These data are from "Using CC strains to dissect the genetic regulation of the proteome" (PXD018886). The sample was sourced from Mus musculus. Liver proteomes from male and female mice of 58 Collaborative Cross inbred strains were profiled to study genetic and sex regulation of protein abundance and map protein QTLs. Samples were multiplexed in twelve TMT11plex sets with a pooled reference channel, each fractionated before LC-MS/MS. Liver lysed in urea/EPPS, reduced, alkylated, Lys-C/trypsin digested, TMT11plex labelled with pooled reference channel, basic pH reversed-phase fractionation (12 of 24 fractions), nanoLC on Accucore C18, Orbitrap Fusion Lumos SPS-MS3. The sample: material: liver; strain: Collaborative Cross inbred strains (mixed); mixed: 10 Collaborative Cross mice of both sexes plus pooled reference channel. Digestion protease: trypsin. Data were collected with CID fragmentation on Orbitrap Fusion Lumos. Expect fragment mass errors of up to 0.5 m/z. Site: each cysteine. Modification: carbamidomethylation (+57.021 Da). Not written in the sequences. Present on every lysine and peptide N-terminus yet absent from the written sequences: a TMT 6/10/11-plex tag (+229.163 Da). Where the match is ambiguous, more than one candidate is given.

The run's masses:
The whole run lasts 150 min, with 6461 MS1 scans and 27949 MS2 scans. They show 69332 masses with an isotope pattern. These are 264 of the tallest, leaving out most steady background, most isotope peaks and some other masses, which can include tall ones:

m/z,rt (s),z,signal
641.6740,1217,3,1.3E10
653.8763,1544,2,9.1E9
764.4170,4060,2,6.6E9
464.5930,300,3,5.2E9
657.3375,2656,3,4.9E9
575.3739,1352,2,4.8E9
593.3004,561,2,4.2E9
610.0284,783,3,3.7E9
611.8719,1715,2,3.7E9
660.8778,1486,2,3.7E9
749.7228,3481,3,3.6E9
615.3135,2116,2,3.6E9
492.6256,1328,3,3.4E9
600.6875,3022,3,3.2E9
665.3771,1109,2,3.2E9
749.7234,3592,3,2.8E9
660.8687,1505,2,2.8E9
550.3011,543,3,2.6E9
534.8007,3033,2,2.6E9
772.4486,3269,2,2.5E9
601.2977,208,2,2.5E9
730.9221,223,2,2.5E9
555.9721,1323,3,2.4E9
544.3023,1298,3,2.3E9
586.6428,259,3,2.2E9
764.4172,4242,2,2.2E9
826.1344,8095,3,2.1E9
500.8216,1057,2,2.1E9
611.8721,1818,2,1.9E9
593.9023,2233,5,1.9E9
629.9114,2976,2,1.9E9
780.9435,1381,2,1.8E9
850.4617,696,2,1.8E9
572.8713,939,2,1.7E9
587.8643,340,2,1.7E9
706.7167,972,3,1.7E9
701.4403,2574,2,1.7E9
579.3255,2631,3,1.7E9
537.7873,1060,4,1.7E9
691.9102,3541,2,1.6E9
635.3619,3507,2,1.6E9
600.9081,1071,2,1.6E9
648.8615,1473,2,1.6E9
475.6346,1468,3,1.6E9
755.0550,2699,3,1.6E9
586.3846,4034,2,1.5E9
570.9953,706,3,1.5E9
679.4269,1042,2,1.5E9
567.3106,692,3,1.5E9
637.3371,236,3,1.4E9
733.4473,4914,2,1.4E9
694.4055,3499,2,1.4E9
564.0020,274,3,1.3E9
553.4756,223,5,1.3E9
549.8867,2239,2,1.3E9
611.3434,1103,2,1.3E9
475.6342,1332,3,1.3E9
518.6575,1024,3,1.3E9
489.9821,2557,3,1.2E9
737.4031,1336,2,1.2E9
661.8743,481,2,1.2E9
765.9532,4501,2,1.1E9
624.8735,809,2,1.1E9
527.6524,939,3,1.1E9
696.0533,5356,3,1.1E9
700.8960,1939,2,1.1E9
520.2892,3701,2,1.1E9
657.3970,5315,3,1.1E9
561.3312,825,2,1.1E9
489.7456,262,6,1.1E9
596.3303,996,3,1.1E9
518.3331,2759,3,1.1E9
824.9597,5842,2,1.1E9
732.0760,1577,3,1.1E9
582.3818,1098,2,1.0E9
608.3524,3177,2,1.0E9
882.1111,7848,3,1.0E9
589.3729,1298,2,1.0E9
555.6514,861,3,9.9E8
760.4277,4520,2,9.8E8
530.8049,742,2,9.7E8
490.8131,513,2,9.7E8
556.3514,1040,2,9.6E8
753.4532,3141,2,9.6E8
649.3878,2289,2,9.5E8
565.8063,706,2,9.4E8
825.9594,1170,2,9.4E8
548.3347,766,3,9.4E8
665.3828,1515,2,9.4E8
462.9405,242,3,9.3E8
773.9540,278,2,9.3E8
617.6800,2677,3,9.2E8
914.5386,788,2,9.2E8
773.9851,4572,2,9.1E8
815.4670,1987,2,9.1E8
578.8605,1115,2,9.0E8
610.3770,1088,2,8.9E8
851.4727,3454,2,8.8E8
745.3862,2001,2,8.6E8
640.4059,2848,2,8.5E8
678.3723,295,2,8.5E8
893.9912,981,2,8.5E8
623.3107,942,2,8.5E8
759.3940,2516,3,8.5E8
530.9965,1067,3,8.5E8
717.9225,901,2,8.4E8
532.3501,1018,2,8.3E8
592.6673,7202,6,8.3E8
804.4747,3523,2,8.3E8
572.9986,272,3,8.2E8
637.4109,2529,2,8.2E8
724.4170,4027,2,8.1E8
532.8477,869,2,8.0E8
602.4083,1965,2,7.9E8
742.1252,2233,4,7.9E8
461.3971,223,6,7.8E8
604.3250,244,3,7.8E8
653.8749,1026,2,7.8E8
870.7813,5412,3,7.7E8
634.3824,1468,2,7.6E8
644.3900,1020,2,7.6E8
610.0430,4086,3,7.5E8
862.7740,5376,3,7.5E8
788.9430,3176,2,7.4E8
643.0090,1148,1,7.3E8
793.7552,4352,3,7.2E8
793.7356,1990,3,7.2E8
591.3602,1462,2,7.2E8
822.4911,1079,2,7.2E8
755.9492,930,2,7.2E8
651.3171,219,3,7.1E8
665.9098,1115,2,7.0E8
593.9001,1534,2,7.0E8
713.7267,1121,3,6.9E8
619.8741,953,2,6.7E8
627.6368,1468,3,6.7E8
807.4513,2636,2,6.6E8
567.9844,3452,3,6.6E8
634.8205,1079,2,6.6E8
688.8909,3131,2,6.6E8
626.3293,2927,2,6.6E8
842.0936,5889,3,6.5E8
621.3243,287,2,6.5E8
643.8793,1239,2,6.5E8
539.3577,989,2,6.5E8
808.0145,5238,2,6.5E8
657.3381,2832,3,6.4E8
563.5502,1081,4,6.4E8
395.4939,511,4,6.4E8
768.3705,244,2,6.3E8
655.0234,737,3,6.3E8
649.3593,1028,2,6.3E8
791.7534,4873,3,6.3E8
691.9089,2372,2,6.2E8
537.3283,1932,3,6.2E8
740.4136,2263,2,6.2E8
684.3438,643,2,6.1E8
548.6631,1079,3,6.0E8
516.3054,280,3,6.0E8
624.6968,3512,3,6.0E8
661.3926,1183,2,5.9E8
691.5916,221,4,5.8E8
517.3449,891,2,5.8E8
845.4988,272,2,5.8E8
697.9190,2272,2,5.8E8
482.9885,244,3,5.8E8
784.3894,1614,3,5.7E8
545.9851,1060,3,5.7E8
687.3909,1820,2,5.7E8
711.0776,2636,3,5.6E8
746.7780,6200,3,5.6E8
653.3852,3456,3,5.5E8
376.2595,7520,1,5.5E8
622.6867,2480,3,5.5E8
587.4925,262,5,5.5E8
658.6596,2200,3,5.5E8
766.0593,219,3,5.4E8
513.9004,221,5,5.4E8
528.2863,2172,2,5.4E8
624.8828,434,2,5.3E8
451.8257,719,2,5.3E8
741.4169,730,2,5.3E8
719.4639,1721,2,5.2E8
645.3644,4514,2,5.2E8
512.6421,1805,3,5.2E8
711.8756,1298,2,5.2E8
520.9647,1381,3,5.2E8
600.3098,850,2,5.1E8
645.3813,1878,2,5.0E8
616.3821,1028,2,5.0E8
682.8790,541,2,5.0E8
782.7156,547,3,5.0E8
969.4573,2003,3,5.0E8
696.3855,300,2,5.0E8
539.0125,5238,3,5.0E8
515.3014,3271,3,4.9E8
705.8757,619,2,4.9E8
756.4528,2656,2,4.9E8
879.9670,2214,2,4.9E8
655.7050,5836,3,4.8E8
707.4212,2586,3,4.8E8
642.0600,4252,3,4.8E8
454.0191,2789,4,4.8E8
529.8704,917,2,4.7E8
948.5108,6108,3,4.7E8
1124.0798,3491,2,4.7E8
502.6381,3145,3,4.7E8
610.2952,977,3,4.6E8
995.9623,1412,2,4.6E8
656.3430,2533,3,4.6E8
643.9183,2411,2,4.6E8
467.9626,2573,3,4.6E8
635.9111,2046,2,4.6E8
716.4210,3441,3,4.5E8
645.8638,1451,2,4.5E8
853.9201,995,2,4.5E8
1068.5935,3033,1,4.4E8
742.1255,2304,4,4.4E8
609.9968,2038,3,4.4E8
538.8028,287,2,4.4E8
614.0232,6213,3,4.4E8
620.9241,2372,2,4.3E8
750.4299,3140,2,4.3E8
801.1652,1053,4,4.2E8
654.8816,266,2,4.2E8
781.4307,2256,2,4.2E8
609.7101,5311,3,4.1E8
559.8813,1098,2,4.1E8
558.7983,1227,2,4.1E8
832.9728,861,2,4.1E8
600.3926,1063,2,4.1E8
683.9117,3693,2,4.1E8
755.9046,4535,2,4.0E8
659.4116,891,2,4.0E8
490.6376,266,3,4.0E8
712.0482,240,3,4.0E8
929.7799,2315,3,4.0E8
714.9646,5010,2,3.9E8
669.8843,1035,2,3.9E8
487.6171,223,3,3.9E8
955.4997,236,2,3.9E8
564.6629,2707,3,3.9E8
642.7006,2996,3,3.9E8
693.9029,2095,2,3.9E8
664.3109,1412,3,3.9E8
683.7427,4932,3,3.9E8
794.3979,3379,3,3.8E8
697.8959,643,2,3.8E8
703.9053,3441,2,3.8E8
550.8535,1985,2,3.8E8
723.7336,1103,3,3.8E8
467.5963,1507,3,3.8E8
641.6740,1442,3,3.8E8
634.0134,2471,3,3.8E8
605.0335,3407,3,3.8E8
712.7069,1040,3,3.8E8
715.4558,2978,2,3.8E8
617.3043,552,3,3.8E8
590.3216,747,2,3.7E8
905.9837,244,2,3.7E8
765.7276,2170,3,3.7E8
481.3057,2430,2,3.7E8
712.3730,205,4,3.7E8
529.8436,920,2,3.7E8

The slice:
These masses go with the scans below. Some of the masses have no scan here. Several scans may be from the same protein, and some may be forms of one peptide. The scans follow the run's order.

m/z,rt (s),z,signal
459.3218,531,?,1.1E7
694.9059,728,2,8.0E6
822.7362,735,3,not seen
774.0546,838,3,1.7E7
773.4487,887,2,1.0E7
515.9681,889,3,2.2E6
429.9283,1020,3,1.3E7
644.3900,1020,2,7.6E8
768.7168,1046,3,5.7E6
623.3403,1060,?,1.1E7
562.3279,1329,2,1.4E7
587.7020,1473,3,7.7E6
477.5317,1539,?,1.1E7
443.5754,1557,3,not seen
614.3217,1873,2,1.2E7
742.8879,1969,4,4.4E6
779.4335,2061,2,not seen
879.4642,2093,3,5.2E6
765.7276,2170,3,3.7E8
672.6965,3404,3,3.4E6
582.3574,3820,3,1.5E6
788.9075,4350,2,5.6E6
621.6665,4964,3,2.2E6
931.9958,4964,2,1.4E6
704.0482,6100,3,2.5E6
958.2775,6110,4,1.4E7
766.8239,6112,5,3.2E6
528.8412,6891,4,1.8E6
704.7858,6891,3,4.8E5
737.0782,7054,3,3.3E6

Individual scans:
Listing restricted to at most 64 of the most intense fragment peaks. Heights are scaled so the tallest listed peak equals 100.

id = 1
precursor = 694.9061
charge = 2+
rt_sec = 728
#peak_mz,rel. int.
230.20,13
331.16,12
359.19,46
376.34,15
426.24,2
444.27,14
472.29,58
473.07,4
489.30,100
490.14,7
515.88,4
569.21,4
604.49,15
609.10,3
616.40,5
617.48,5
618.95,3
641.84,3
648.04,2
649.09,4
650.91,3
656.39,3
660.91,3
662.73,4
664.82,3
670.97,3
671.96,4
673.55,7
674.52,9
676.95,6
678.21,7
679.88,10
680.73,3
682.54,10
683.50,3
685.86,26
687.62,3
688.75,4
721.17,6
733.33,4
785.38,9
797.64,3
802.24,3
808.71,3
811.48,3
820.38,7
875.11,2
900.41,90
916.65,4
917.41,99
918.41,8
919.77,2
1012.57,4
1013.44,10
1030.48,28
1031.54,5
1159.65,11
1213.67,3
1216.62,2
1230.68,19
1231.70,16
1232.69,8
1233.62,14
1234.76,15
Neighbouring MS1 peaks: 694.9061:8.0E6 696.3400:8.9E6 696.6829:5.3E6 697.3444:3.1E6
Proposed peptide: ELPSEDLK, 99%
Fragment assignments: a1 331.16; b1 359.19; y1 376.34; a2 444.27; b2 472.29; y2 489.30; y2 isotope 490.14; y7^2+ 515.88; b3 569.21; y3 604.49; b4 656.39; precursor-H2O^2+ 685.86; y4 733.33; b5 785.38; y5 820.38; b6 900.41; y6 917.41; y6 isotope 918.41; y7-H2O 1012.57; b7 1013.44; y7 1030.48; y7 isotope 1031.54

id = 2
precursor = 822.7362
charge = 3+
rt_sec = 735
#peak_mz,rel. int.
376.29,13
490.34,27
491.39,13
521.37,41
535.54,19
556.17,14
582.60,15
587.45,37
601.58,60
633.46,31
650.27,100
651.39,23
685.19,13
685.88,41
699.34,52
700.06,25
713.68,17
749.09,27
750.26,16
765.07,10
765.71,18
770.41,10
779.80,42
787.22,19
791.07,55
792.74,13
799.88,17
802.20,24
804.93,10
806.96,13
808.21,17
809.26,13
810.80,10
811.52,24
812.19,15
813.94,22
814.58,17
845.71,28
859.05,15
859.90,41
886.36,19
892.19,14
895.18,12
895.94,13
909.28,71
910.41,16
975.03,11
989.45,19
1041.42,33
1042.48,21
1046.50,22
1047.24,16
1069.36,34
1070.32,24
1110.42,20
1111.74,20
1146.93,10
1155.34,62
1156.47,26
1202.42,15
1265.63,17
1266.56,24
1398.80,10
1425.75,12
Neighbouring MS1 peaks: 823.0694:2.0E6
Proposed peptide: RPVGSWECPVCCVCNK, 99%
Fragment assignments: y1 376.29; y2 490.34; b7^2+ 521.37; b8^2+ 601.58; y8^2+ 633.46; y3 650.27; y3 isotope 651.39; b10^2+ 699.34; y9^2+ 713.68; b11-H2O^2+ 770.41; b11^2+ 779.80; y5 909.28; y5 isotope 910.41; b7 1041.42; b7 isotope 1042.48; y6 1069.36; y6 isotope 1070.32; y8 1265.63

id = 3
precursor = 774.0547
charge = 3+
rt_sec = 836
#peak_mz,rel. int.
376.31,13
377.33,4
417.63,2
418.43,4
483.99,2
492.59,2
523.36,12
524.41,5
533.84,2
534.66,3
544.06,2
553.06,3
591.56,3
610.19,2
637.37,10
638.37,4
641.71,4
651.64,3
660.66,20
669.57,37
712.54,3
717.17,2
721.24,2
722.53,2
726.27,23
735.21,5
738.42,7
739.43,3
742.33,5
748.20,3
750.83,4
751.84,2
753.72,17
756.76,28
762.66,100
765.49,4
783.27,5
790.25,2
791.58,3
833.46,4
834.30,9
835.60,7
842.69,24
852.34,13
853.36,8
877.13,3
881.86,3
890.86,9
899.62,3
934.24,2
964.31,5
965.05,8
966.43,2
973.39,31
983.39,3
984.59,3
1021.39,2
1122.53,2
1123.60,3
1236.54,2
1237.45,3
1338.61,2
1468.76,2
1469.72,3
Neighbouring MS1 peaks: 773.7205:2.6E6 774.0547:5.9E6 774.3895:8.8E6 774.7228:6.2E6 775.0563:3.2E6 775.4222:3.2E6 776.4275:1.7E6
Proposed peptide: LGTSSDSGSTNTMNTNFK, 99%
Fragment assignments: y1 376.31; y1 isotope 377.33; y2 523.36; y2 isotope 524.41; y3 637.37; y3 isotope 638.37; b12-H2O^2+ or b12-NH3^2+ 660.66; b12^2+ 669.57; y11^2+ 722.53; b13-H2O^2+ or b13-NH3^2+ 726.27; y4 738.42; y4 isotope 739.43; y12-H2O^2+ 756.76; b15-H2O^2+ 833.46; b15^2+ 842.69; y5 852.34; y5 isotope 853.36; b16-H2O^2+ or b16-NH3^2+ 890.86; b16^2+ 899.62; y6-NH3 966.43; b17^2+ 973.39; y6 983.39; b9 1021.39; b10 1122.53; b11 1236.54; b13 1468.76

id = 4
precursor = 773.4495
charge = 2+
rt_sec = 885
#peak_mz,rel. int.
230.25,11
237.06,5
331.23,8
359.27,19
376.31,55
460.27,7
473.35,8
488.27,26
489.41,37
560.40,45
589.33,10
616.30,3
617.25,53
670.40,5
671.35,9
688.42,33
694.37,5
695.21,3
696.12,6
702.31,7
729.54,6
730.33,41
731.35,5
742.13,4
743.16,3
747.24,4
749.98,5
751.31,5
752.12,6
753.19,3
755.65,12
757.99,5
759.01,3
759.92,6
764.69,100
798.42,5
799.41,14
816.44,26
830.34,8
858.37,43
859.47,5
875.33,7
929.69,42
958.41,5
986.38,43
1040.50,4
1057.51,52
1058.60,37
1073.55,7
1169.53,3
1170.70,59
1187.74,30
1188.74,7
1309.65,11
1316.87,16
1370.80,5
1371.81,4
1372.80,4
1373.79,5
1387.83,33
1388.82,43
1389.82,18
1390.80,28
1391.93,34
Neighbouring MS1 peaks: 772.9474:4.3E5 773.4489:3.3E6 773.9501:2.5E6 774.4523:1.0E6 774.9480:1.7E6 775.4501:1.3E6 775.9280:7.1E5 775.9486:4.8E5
Proposed peptide: EEELQQALK, 99%
Fragment assignments: a1 331.23; b1 359.27; y1 376.31; a2 460.27; b2 488.27; y2 489.41; y3 560.40; a3 589.33; b3 617.25; y4-H2O 670.40; y4-NH3 671.35; y4 688.42; a4 702.31; b4 730.33; b4 isotope 731.35; precursor-H2O^2+ 764.69; y5-H2O 798.42; y5-NH3 799.41; y5 816.44; a5 830.34; b5 858.37; b5 isotope 859.47; y6 929.69; a6 958.41; b6 986.38; b7 1057.51; y7 1058.60; y8-H2O 1169.53; b8 1170.70; y8 1187.74; y8 isotope 1188.74

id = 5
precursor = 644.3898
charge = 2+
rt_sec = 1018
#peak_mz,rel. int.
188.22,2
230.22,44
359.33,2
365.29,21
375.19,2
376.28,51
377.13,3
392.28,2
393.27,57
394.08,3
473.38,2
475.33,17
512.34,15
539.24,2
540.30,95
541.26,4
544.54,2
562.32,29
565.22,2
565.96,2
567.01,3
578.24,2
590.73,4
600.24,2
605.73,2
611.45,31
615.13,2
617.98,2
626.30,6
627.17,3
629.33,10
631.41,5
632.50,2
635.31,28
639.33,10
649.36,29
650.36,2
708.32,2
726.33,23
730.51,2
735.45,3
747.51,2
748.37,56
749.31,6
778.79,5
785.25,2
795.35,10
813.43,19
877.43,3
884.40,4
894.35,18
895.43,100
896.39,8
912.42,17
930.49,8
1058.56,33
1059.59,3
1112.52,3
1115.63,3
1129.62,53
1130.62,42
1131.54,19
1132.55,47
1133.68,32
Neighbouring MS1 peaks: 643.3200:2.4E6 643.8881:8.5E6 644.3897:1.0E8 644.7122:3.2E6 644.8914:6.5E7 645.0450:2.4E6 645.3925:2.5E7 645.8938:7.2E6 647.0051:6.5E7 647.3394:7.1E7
Proposed peptide: YFVSSVK, 99%
Fragment assignments: a1 365.29; y1 376.28; y1 isotope 377.13; b1 393.27; b1 isotope 394.08; y2 475.33; a2 512.34; b2 540.30; b2 isotope 541.26; y3 562.32; a3 611.45; y4-H2O 631.41; y4-H2O isotope 632.50; precursor-H2O^2+ 635.31; b3 639.33; y4 649.36; y4 isotope 650.36; b4-H2O 708.32; b4 726.33; y5 748.37; y5 isotope 749.31; b5-H2O 795.35; b5 813.43; y6-H2O 877.43; a6 884.40; b6-H2O 894.35; y6 895.43; y6 isotope 896.39; b6 912.42

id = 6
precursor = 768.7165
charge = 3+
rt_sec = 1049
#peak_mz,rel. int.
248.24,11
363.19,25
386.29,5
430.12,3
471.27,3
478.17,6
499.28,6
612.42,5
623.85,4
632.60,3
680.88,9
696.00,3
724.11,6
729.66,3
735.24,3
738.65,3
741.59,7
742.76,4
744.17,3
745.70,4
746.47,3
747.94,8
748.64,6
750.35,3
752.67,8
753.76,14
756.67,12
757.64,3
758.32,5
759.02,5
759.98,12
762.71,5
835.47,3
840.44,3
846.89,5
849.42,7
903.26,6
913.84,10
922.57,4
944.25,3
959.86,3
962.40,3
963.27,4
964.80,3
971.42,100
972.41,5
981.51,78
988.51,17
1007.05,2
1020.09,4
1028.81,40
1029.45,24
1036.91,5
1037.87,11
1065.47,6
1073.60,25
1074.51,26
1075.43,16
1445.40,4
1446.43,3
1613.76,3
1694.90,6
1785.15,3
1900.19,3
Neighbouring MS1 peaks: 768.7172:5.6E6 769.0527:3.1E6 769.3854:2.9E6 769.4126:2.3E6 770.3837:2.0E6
Proposed peptide: unassigned

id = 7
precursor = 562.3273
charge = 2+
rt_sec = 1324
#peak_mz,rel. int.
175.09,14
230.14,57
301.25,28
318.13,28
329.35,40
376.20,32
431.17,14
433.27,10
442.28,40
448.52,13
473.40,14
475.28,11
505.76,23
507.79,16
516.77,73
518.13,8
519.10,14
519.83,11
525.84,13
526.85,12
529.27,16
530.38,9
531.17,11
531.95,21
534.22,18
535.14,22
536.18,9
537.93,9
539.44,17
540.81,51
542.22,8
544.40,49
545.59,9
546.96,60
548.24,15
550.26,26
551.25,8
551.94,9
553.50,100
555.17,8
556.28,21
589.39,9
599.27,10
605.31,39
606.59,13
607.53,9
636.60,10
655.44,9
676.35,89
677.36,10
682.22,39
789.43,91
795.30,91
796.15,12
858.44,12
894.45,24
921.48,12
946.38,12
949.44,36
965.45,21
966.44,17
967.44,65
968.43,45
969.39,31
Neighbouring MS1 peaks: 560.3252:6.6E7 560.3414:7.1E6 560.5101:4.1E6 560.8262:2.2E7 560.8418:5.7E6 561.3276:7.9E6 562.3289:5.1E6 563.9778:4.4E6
Proposed peptide: VLYALCR, 99%
Fragment assignments: y1 175.09; a1 301.25; y3-NH3 431.17; b2 442.28; y4 519.10; precursor-H2O^2+ 553.50; b3 605.31; b4 676.35; b4 isotope 677.36; y5 682.22; b5 789.43; y6 795.30; y6 isotope 796.15; a6 921.48; b6 949.44

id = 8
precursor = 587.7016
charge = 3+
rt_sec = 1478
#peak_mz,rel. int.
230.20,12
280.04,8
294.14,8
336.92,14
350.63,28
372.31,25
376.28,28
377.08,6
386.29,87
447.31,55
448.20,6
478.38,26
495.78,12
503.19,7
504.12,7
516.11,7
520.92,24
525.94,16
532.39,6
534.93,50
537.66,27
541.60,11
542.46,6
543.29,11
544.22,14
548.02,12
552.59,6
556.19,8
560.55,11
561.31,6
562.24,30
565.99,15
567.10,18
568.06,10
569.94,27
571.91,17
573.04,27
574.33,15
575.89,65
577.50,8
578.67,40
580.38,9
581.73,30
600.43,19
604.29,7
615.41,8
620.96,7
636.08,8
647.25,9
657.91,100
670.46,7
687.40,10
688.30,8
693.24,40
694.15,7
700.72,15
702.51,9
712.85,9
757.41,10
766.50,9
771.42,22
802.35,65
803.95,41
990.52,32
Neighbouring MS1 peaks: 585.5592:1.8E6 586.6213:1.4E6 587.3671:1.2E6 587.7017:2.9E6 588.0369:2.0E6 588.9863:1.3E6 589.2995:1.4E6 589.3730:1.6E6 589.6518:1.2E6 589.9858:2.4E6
Proposed peptide: KLAPSLMDAK, 99%
Fragment assignments: b1^2+ 294.14; b2^2+ 350.63; y1 376.28; b3^2+ 386.29; y2 or y6^2+ 447.31; b5^2+ 478.38; y7^2+ 495.78; b6-H2O^2+ 525.94; b6^2+ 534.93; y3-H2O 544.22; y3 562.24; precursor-H2O^3+ 581.73; b7^2+ 600.43; b8^2+ 657.91; y4 693.24; y4 isotope 694.15; b3 771.42; y7 990.52

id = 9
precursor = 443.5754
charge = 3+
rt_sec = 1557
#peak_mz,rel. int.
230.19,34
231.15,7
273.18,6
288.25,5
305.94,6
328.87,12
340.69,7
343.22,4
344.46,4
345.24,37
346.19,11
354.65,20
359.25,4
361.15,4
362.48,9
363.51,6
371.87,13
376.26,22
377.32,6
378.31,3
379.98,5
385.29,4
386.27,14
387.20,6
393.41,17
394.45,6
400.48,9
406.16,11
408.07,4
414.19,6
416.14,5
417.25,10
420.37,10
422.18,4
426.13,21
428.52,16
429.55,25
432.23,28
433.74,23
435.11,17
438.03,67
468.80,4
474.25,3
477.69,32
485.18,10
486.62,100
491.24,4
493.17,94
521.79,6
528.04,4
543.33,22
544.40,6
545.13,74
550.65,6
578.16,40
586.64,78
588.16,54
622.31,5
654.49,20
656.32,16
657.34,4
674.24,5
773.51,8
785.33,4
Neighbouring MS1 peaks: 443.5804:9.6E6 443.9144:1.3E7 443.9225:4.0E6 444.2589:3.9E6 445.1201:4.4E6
Proposed peptide: unidentified

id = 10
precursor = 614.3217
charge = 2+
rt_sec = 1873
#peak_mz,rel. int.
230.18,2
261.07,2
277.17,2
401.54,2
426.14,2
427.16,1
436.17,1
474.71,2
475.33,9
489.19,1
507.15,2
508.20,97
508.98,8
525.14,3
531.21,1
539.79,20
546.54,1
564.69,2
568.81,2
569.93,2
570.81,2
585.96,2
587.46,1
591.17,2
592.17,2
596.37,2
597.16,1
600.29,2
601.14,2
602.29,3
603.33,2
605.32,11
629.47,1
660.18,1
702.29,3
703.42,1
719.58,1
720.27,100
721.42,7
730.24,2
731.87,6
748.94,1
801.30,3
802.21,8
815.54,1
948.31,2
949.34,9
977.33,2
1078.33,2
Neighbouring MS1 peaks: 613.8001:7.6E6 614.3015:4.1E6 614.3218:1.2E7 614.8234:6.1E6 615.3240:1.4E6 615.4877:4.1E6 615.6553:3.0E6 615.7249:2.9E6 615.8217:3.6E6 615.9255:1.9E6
Proposed peptide: YDPPFGFR, 80%
Fragment assignments: b2 508.20; b4 702.29; b4 isotope 703.42; y6 720.27; y6 isotope 721.42

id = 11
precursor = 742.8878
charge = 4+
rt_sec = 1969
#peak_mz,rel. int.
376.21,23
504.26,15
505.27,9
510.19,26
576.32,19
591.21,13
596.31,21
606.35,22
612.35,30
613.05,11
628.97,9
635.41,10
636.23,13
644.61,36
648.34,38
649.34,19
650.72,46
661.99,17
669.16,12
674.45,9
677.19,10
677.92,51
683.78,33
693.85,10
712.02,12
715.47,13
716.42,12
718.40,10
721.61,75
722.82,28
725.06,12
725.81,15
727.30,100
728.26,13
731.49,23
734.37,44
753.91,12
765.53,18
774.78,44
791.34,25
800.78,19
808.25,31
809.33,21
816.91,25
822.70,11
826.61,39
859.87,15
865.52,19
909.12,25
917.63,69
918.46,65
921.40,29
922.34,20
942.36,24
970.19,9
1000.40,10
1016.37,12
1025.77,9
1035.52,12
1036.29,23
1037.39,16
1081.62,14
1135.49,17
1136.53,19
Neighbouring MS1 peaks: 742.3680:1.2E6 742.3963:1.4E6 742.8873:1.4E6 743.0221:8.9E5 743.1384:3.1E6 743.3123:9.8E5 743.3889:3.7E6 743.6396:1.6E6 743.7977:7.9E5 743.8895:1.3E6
Proposed peptide: TTPM[+15.9949]DSTGVPHVLEHTVLCGSQK, 99%
Fragment assignments: y1 376.21; y2 504.26; y3 591.21; y4 648.34; y4 isotope 649.34; b12-H2O^2+ 725.81; y5 808.25; y5 isotope 809.33; y14^2+ 917.63; y6 921.40; y6 isotope 922.34; b9 1135.49

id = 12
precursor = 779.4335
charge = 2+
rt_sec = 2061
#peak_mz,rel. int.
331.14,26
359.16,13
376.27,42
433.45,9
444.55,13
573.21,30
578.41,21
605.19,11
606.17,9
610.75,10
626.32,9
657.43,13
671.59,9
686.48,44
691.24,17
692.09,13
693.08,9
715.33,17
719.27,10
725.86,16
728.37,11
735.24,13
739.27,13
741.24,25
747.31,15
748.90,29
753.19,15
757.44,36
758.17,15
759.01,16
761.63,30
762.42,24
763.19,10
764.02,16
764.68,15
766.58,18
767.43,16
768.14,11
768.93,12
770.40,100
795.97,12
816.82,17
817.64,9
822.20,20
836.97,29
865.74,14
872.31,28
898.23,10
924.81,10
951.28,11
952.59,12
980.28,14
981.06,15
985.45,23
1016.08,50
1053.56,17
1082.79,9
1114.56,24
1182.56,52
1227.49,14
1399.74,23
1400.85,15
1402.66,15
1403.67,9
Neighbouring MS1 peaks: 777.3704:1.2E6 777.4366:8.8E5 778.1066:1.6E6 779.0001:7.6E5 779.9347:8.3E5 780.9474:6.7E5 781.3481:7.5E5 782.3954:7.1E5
Proposed peptide: TIELMYSDK, 99%
Fragment assignments: b1 331.14; y1-NH3 359.16; y1 376.27; b3 573.21; y3 578.41; b4 686.48; y4 741.24; precursor-H2O^2+ 770.40; y5 872.31; y6 985.45; y7 1114.56; b8 1182.56; y8 1227.49

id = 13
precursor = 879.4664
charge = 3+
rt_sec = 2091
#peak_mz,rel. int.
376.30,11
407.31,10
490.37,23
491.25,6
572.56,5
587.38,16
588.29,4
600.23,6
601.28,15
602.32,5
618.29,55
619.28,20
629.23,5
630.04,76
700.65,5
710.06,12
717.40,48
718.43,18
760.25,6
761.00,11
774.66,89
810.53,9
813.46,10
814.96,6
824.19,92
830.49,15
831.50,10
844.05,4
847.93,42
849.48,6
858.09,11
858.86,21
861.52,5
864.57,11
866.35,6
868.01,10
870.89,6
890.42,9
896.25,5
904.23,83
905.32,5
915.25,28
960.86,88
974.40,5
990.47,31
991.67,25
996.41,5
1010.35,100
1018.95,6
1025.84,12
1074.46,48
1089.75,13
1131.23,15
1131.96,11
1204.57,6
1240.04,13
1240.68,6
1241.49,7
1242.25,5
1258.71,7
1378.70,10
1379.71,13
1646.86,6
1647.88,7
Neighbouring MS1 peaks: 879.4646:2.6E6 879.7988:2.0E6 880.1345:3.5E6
Proposed peptide: KPEGSWDCEVCLVQNK, 99%
Fragment assignments: y1 376.30; b3^2+ 407.31; y2 490.37; y2 isotope 491.25; b6^2+ 572.56; b1 587.38; b1 isotope 588.29; y3 618.29; y3 isotope 619.28; b7^2+ 630.04; b8^2+ 710.06; y4 717.40; y4 isotope 718.43; b9^2+ 774.66; b3 813.46; b10-H2O^2+ 814.96; b10^2+ 824.19; y5 830.49; y5 isotope 831.50; b11^2+ 904.23; b12^2+ 960.86; y6 990.47; y6 isotope 991.67; b13^2+ 1010.35; y15^2+ 1025.84; b14^2+ 1074.46; y7 1089.75; b15^2+ 1131.23; b7-H2O 1240.68; b7 1258.71; y9 1378.70; b10 1646.86; b10 isotope 1647.88

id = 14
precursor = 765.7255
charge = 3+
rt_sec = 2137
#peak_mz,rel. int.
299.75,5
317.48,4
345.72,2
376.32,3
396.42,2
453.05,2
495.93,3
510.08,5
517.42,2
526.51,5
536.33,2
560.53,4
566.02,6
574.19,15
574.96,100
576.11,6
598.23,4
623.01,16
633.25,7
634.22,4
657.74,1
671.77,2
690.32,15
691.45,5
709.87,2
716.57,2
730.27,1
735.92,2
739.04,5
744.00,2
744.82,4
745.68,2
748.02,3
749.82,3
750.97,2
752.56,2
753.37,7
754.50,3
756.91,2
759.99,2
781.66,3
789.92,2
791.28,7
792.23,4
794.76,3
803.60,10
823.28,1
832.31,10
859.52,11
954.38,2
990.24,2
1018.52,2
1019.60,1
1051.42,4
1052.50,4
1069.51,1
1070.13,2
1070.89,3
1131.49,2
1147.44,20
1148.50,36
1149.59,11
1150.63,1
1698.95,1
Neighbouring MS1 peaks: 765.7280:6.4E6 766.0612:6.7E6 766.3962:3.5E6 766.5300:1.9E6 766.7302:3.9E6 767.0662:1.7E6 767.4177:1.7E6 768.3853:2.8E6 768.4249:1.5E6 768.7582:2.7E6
Proposed peptide: none found

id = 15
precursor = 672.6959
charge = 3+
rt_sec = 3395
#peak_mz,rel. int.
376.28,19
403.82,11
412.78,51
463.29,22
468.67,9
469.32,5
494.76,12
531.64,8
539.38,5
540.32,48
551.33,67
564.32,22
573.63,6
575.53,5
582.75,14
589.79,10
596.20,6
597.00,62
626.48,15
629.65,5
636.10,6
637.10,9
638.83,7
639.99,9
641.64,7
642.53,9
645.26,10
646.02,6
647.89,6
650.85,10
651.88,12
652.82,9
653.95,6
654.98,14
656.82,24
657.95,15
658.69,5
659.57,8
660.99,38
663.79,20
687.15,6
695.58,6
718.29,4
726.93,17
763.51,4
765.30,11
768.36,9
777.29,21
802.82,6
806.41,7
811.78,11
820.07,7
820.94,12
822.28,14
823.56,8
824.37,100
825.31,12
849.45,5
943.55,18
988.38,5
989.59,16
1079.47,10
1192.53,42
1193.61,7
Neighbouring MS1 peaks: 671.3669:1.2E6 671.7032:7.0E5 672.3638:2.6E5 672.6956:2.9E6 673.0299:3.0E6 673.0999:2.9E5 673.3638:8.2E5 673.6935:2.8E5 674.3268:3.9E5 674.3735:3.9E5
Proposed peptide: YLMQGPCLPYTSK, 99%
Fragment assignments: y1 376.28; y5^2+ 412.78; y2 463.29; y6^2+ 469.32; b7^2+ 540.32; y3 564.32; b8^2+ 597.00; y9^2+ 626.48; b3 637.10; b9^2+ 645.26; b10^2+ 726.93; b4 765.30; b11-H2O^2+ 768.36; b11^2+ 777.29; y5-H2O 806.41; b12^2+ 820.94; b5 822.28; y5 824.37; y5 isotope 825.31; b7 1079.47; b8 1192.53; b8 isotope 1193.61

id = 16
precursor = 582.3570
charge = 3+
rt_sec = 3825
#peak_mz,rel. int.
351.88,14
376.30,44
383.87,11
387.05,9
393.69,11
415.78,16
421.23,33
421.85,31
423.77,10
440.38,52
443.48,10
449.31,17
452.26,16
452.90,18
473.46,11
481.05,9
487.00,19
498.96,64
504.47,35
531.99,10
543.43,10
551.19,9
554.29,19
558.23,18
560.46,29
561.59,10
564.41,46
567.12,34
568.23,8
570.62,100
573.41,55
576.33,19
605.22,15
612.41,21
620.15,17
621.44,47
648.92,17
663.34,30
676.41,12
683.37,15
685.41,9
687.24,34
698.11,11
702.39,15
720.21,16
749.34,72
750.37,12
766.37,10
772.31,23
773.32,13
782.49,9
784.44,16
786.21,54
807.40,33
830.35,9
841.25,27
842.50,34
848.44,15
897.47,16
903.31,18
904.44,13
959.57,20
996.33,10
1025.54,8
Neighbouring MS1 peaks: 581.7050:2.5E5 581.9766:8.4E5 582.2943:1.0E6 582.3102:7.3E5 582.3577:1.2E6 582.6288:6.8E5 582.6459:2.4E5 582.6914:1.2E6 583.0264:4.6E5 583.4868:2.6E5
Proposed peptide: VGLLATLQDTQK, 99%
Fragment assignments: y1 376.30; b7-H2O^2+ 440.38; b7^2+ 449.31; y2 504.47; y7^2+ 531.99; y8^2+ 567.12; b9^2+ 570.62; y3 605.22; b4 612.41; b10^2+ 621.44; b5 683.37; b11^2+ 685.41; y4-H2O 702.39; y4 720.21; b6 784.44; y5 848.44; b7 897.47; b8 1025.54

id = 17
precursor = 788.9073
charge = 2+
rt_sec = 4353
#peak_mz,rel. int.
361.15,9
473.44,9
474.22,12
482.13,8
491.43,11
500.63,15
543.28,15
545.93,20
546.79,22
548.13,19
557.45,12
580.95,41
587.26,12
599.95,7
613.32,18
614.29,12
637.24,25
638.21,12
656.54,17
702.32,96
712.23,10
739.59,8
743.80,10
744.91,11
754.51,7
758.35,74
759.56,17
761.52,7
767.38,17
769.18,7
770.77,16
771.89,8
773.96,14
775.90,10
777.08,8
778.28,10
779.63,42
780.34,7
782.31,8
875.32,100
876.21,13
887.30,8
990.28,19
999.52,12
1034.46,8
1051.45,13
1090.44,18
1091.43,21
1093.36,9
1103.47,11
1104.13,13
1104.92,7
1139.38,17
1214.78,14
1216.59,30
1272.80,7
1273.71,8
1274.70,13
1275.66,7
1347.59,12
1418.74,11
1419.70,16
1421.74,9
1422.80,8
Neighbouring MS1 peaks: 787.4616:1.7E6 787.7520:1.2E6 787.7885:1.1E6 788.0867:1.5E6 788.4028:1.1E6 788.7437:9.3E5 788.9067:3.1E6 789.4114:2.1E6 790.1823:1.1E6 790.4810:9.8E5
Proposed peptide: MLLDYSVYMGR, 99%
Fragment assignments: b1 361.15; b2 474.22; b3 587.26; y10-H2O^2+ 599.95; b4 702.32; y6 712.23; precursor-H2O^2+ 779.63; y7 875.32; y7 isotope 876.21; y8 990.28; b7-NH3 1034.46; b7 1051.45; y9 1103.47; y10 1216.59

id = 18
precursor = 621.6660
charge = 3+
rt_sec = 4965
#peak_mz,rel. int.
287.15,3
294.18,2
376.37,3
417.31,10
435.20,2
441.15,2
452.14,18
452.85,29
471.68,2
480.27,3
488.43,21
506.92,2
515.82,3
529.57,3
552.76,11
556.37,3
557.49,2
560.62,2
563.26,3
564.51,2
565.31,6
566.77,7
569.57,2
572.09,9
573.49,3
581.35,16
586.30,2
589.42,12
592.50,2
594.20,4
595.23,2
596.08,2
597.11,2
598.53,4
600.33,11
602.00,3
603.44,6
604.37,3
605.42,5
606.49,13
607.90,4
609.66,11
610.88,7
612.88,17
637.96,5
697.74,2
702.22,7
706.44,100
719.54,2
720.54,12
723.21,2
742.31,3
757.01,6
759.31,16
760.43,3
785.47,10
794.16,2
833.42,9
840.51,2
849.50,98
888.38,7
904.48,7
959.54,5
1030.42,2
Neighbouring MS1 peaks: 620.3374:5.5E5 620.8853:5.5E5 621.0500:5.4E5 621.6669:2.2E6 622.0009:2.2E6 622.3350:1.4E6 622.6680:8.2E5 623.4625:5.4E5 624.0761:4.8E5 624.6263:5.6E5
Proposed peptide: TELFIAAEGIHTGQF, 99%
Fragment assignments: b5^2+ 417.31; y4 452.14; b6^2+ 452.85; y9^2+ 480.27; b7^2+ 488.43; y10^2+ 515.82; b8^2+ 552.76; b9^2+ 581.35; b10^2+ 637.96; b11^2+ 706.44; y7-NH3 742.31; b12^2+ 757.01; y7 759.31; y7 isotope 760.43; b13^2+ 785.47; b5 833.42; b14^2+ 849.50; y8 888.38; b6 904.48; y9 959.54; y10 1030.42

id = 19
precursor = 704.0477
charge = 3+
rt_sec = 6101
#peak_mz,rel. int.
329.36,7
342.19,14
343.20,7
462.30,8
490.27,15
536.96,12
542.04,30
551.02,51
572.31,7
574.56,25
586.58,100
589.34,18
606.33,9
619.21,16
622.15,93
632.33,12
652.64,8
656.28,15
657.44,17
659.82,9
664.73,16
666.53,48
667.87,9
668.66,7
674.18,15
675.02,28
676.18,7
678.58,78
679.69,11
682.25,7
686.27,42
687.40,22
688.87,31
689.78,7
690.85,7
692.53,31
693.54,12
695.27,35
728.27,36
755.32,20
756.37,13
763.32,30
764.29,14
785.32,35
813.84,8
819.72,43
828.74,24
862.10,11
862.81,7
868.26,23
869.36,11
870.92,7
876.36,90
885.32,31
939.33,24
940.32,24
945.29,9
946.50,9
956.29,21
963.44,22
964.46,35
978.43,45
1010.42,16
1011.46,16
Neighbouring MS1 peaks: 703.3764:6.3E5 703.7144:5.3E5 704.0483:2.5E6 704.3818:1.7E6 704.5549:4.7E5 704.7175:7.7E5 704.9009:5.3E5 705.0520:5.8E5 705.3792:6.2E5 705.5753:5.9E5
Proposed peptide: FASLDVTHAALVNSLWH, 99%
Fragment assignments: y4 542.04; b8^2+ 551.02; b9^2+ 586.58; b10^2+ 622.15; y5 656.28; y12^2+ 674.18; b11^2+ 678.58; b12^2+ 728.27; y6 755.32; b5 763.32; b5 isotope 764.29; b13^2+ 785.32; y7 868.26; y7 isotope 869.36; b15^2+ 885.32; y8 939.33; b7 963.44; b16^2+ 978.43; y9 1010.42

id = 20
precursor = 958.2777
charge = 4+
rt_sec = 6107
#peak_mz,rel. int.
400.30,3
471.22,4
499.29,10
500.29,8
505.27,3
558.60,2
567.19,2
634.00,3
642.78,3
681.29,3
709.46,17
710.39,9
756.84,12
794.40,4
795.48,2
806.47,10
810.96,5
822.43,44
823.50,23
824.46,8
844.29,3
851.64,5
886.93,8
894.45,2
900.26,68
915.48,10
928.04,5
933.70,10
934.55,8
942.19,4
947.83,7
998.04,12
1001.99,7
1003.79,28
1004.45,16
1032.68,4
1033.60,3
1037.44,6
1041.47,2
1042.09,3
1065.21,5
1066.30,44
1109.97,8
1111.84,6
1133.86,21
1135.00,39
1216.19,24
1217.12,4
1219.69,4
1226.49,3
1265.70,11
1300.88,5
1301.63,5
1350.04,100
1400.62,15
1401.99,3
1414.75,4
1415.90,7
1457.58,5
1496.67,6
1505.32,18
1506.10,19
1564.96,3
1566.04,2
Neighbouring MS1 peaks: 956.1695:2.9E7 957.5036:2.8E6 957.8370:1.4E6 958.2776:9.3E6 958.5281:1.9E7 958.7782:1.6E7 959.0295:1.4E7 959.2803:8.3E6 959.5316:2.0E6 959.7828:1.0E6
Proposed peptide: LGVPLLPLTPAVYHGATEKPTEQPVEESGWR, 99%
Fragment assignments: b2 400.30; b3 499.29; y4 505.27; b5 709.46; b5 isotope 710.39; b19^3+ 806.47; b6 822.43; b6 isotope 823.50; y7-H2O 844.29; y22^3+ 900.26; b16^2+ or b22^3+ 915.48; y23^3+ 933.70; y25^3+ 1003.79; b8 1032.68; b26^3+ 1066.30; b9 or y18^2+ 1133.86; y21^2+ 1300.88; b12 1400.62; y12 1414.75

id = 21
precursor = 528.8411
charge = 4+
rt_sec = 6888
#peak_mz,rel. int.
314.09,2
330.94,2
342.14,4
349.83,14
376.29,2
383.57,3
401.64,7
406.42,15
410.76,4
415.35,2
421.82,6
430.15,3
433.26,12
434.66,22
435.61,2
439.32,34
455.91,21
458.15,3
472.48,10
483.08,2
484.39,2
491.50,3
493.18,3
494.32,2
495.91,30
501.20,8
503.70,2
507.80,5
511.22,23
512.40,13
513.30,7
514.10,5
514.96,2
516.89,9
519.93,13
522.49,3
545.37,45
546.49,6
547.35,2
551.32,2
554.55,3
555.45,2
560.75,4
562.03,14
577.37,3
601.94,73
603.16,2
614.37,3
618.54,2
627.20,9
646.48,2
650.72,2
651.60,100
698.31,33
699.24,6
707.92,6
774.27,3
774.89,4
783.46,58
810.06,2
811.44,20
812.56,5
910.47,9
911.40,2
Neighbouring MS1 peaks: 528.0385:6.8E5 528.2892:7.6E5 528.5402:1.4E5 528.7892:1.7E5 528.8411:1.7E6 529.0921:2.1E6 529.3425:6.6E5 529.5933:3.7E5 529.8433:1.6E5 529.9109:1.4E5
Proposed peptide: LLGNAIVIVLGHHLGK, 99%
Fragment assignments: y4^2+ 342.14; b5^2+ 349.83; y2 433.26; y10^3+ 434.66; y6^2+ 439.32; b7^2+ 455.91; y11^3+ 472.48; y12^3+ or y7^2+ 495.91; y8^2+ 545.37; b9^2+ 562.03; y9^2+ 601.94; b4 627.20; y10^2+ 651.60; b5 698.31; b5 isotope 699.24; y11^2+ 707.92; b6 811.44; b6 isotope 812.56; b7 910.47; b7 isotope 911.40

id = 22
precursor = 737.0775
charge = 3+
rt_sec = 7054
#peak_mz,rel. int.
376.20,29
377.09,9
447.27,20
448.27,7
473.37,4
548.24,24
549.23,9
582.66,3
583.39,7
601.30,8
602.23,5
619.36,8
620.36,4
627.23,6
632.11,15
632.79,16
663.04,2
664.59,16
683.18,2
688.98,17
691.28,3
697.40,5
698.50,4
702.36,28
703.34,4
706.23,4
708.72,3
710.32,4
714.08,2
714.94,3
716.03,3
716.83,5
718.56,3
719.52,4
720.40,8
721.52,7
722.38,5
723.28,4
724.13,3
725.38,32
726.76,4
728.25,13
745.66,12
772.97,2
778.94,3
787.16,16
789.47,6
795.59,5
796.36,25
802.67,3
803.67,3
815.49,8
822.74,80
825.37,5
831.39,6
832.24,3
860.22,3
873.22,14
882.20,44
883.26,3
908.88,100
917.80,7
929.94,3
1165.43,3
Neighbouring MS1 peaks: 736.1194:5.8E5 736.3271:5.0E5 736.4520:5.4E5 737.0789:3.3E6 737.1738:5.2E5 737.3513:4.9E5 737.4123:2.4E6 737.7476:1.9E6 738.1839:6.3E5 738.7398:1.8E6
Proposed peptide: DAMELPDYVLLTATAK, 99%
Fragment assignments: y1 376.20; y1 isotope 377.09; y2 447.27; y2 isotope 448.27; y3 548.24; y3 isotope 549.23; y4-H2O 601.30; y4 619.36; y4 isotope 620.36; b9^2+ 632.79; b10^2+ 688.98; y5 720.40; b11^2+ 745.66; b12-H2O^2+ 787.16; b5 789.47; b12^2+ 796.36; y6-H2O 815.49; b14^2+ 882.20; b15-H2O^2+ or b15-NH3^2+ 908.88

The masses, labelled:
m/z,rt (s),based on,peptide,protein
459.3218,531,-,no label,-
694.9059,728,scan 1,ELPSEDLK,Tex2
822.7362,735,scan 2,RPVGSWECPVCCVCNK,Nup153
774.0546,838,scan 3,LGTSSDSGSTNTMNTNFK,Nup153
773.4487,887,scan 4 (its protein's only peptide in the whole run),EEELQQALK,Mnat1 (rests on one peptide)
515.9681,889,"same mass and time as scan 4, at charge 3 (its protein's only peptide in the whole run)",EEELQQALK,Mnat1 (rests on one peptide)
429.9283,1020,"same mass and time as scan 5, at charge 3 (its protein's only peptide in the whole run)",YFVSSVK,Mbl2 (rests on one peptide)
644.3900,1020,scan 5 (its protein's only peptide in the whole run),YFVSSVK,Mbl2 (rests on one peptide)
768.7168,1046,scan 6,no label,-
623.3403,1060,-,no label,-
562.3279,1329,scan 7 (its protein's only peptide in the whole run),VLYALCR,Pxmp4 (rests on one peptide)
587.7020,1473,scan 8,KLAPSLMDAK,Keg1
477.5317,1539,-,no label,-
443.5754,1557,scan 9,no label,-
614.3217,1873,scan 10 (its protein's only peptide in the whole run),YDPPFGFR (uncertain),"St3gal5, if the peptide is right (rests on one peptide)"
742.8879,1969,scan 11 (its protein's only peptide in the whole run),TTPM[+15.9949]DSTGVPHVLEHTVLCGSQK,Pitrm1 (rests on one peptide)
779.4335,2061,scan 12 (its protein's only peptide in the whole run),TIELMYSDK,Usp25 (rests on one peptide)
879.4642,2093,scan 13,KPEGSWDCEVCLVQNK,Nup153
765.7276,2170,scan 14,no label,-
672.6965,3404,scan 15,YLMQGPCLPYTSK,Dym
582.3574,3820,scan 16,VGLLATLQDTQK,Bicd2
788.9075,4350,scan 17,MLLDYSVYMGR,Tex2
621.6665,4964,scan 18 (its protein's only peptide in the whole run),TELFIAAEGIHTGQF,Rpl8 (rests on one peptide)
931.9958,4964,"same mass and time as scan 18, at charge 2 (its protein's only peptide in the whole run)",TELFIAAEGIHTGQF,Rpl8 (rests on one peptide)
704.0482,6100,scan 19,FASLDVTHAALVNSLWH,Keg1
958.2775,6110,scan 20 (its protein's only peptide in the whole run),LGVPLLPLTPAVYHGATEKPTEQPVEESGWR,Acsf3 (rests on one peptide)
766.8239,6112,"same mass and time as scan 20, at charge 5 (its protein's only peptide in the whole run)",LGVPLLPLTPAVYHGATEKPTEQPVEESGWR,Acsf3 (rests on one peptide)
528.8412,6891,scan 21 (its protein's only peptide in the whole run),LLGNAIVIVLGHHLGK,Hbb-b2 (or a close relative) (rests on one peptide)
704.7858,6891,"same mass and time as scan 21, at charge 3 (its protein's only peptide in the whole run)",LLGNAIVIVLGHHLGK,Hbb-b2 (or a close relative) (rests on one peptide)
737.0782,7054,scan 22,DAMELPDYVLLTATAK,Ppfibp1

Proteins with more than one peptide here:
- Scans 1 and 17: 2 peptides of Testis-expressed protein 2 (Tex2, Q6ZPJ0). These scans cover residues 663-670 and 773-783 of its 1128 residues.
- Scans 2, 3 and 13: 3 peptides of Nuclear pore complex protein Nup153 (Nup153, E9Q3G8). These scans cover residues 784-799, 841-856 and 923-940 of its 1462 residues.
- Scans 8 and 19: 2 peptides of Glycine N-acyltransferase-like protein Keg1 (Keg1, Q9DCY0). These scans cover residues 141-150 and 169-185 of its 295 residues.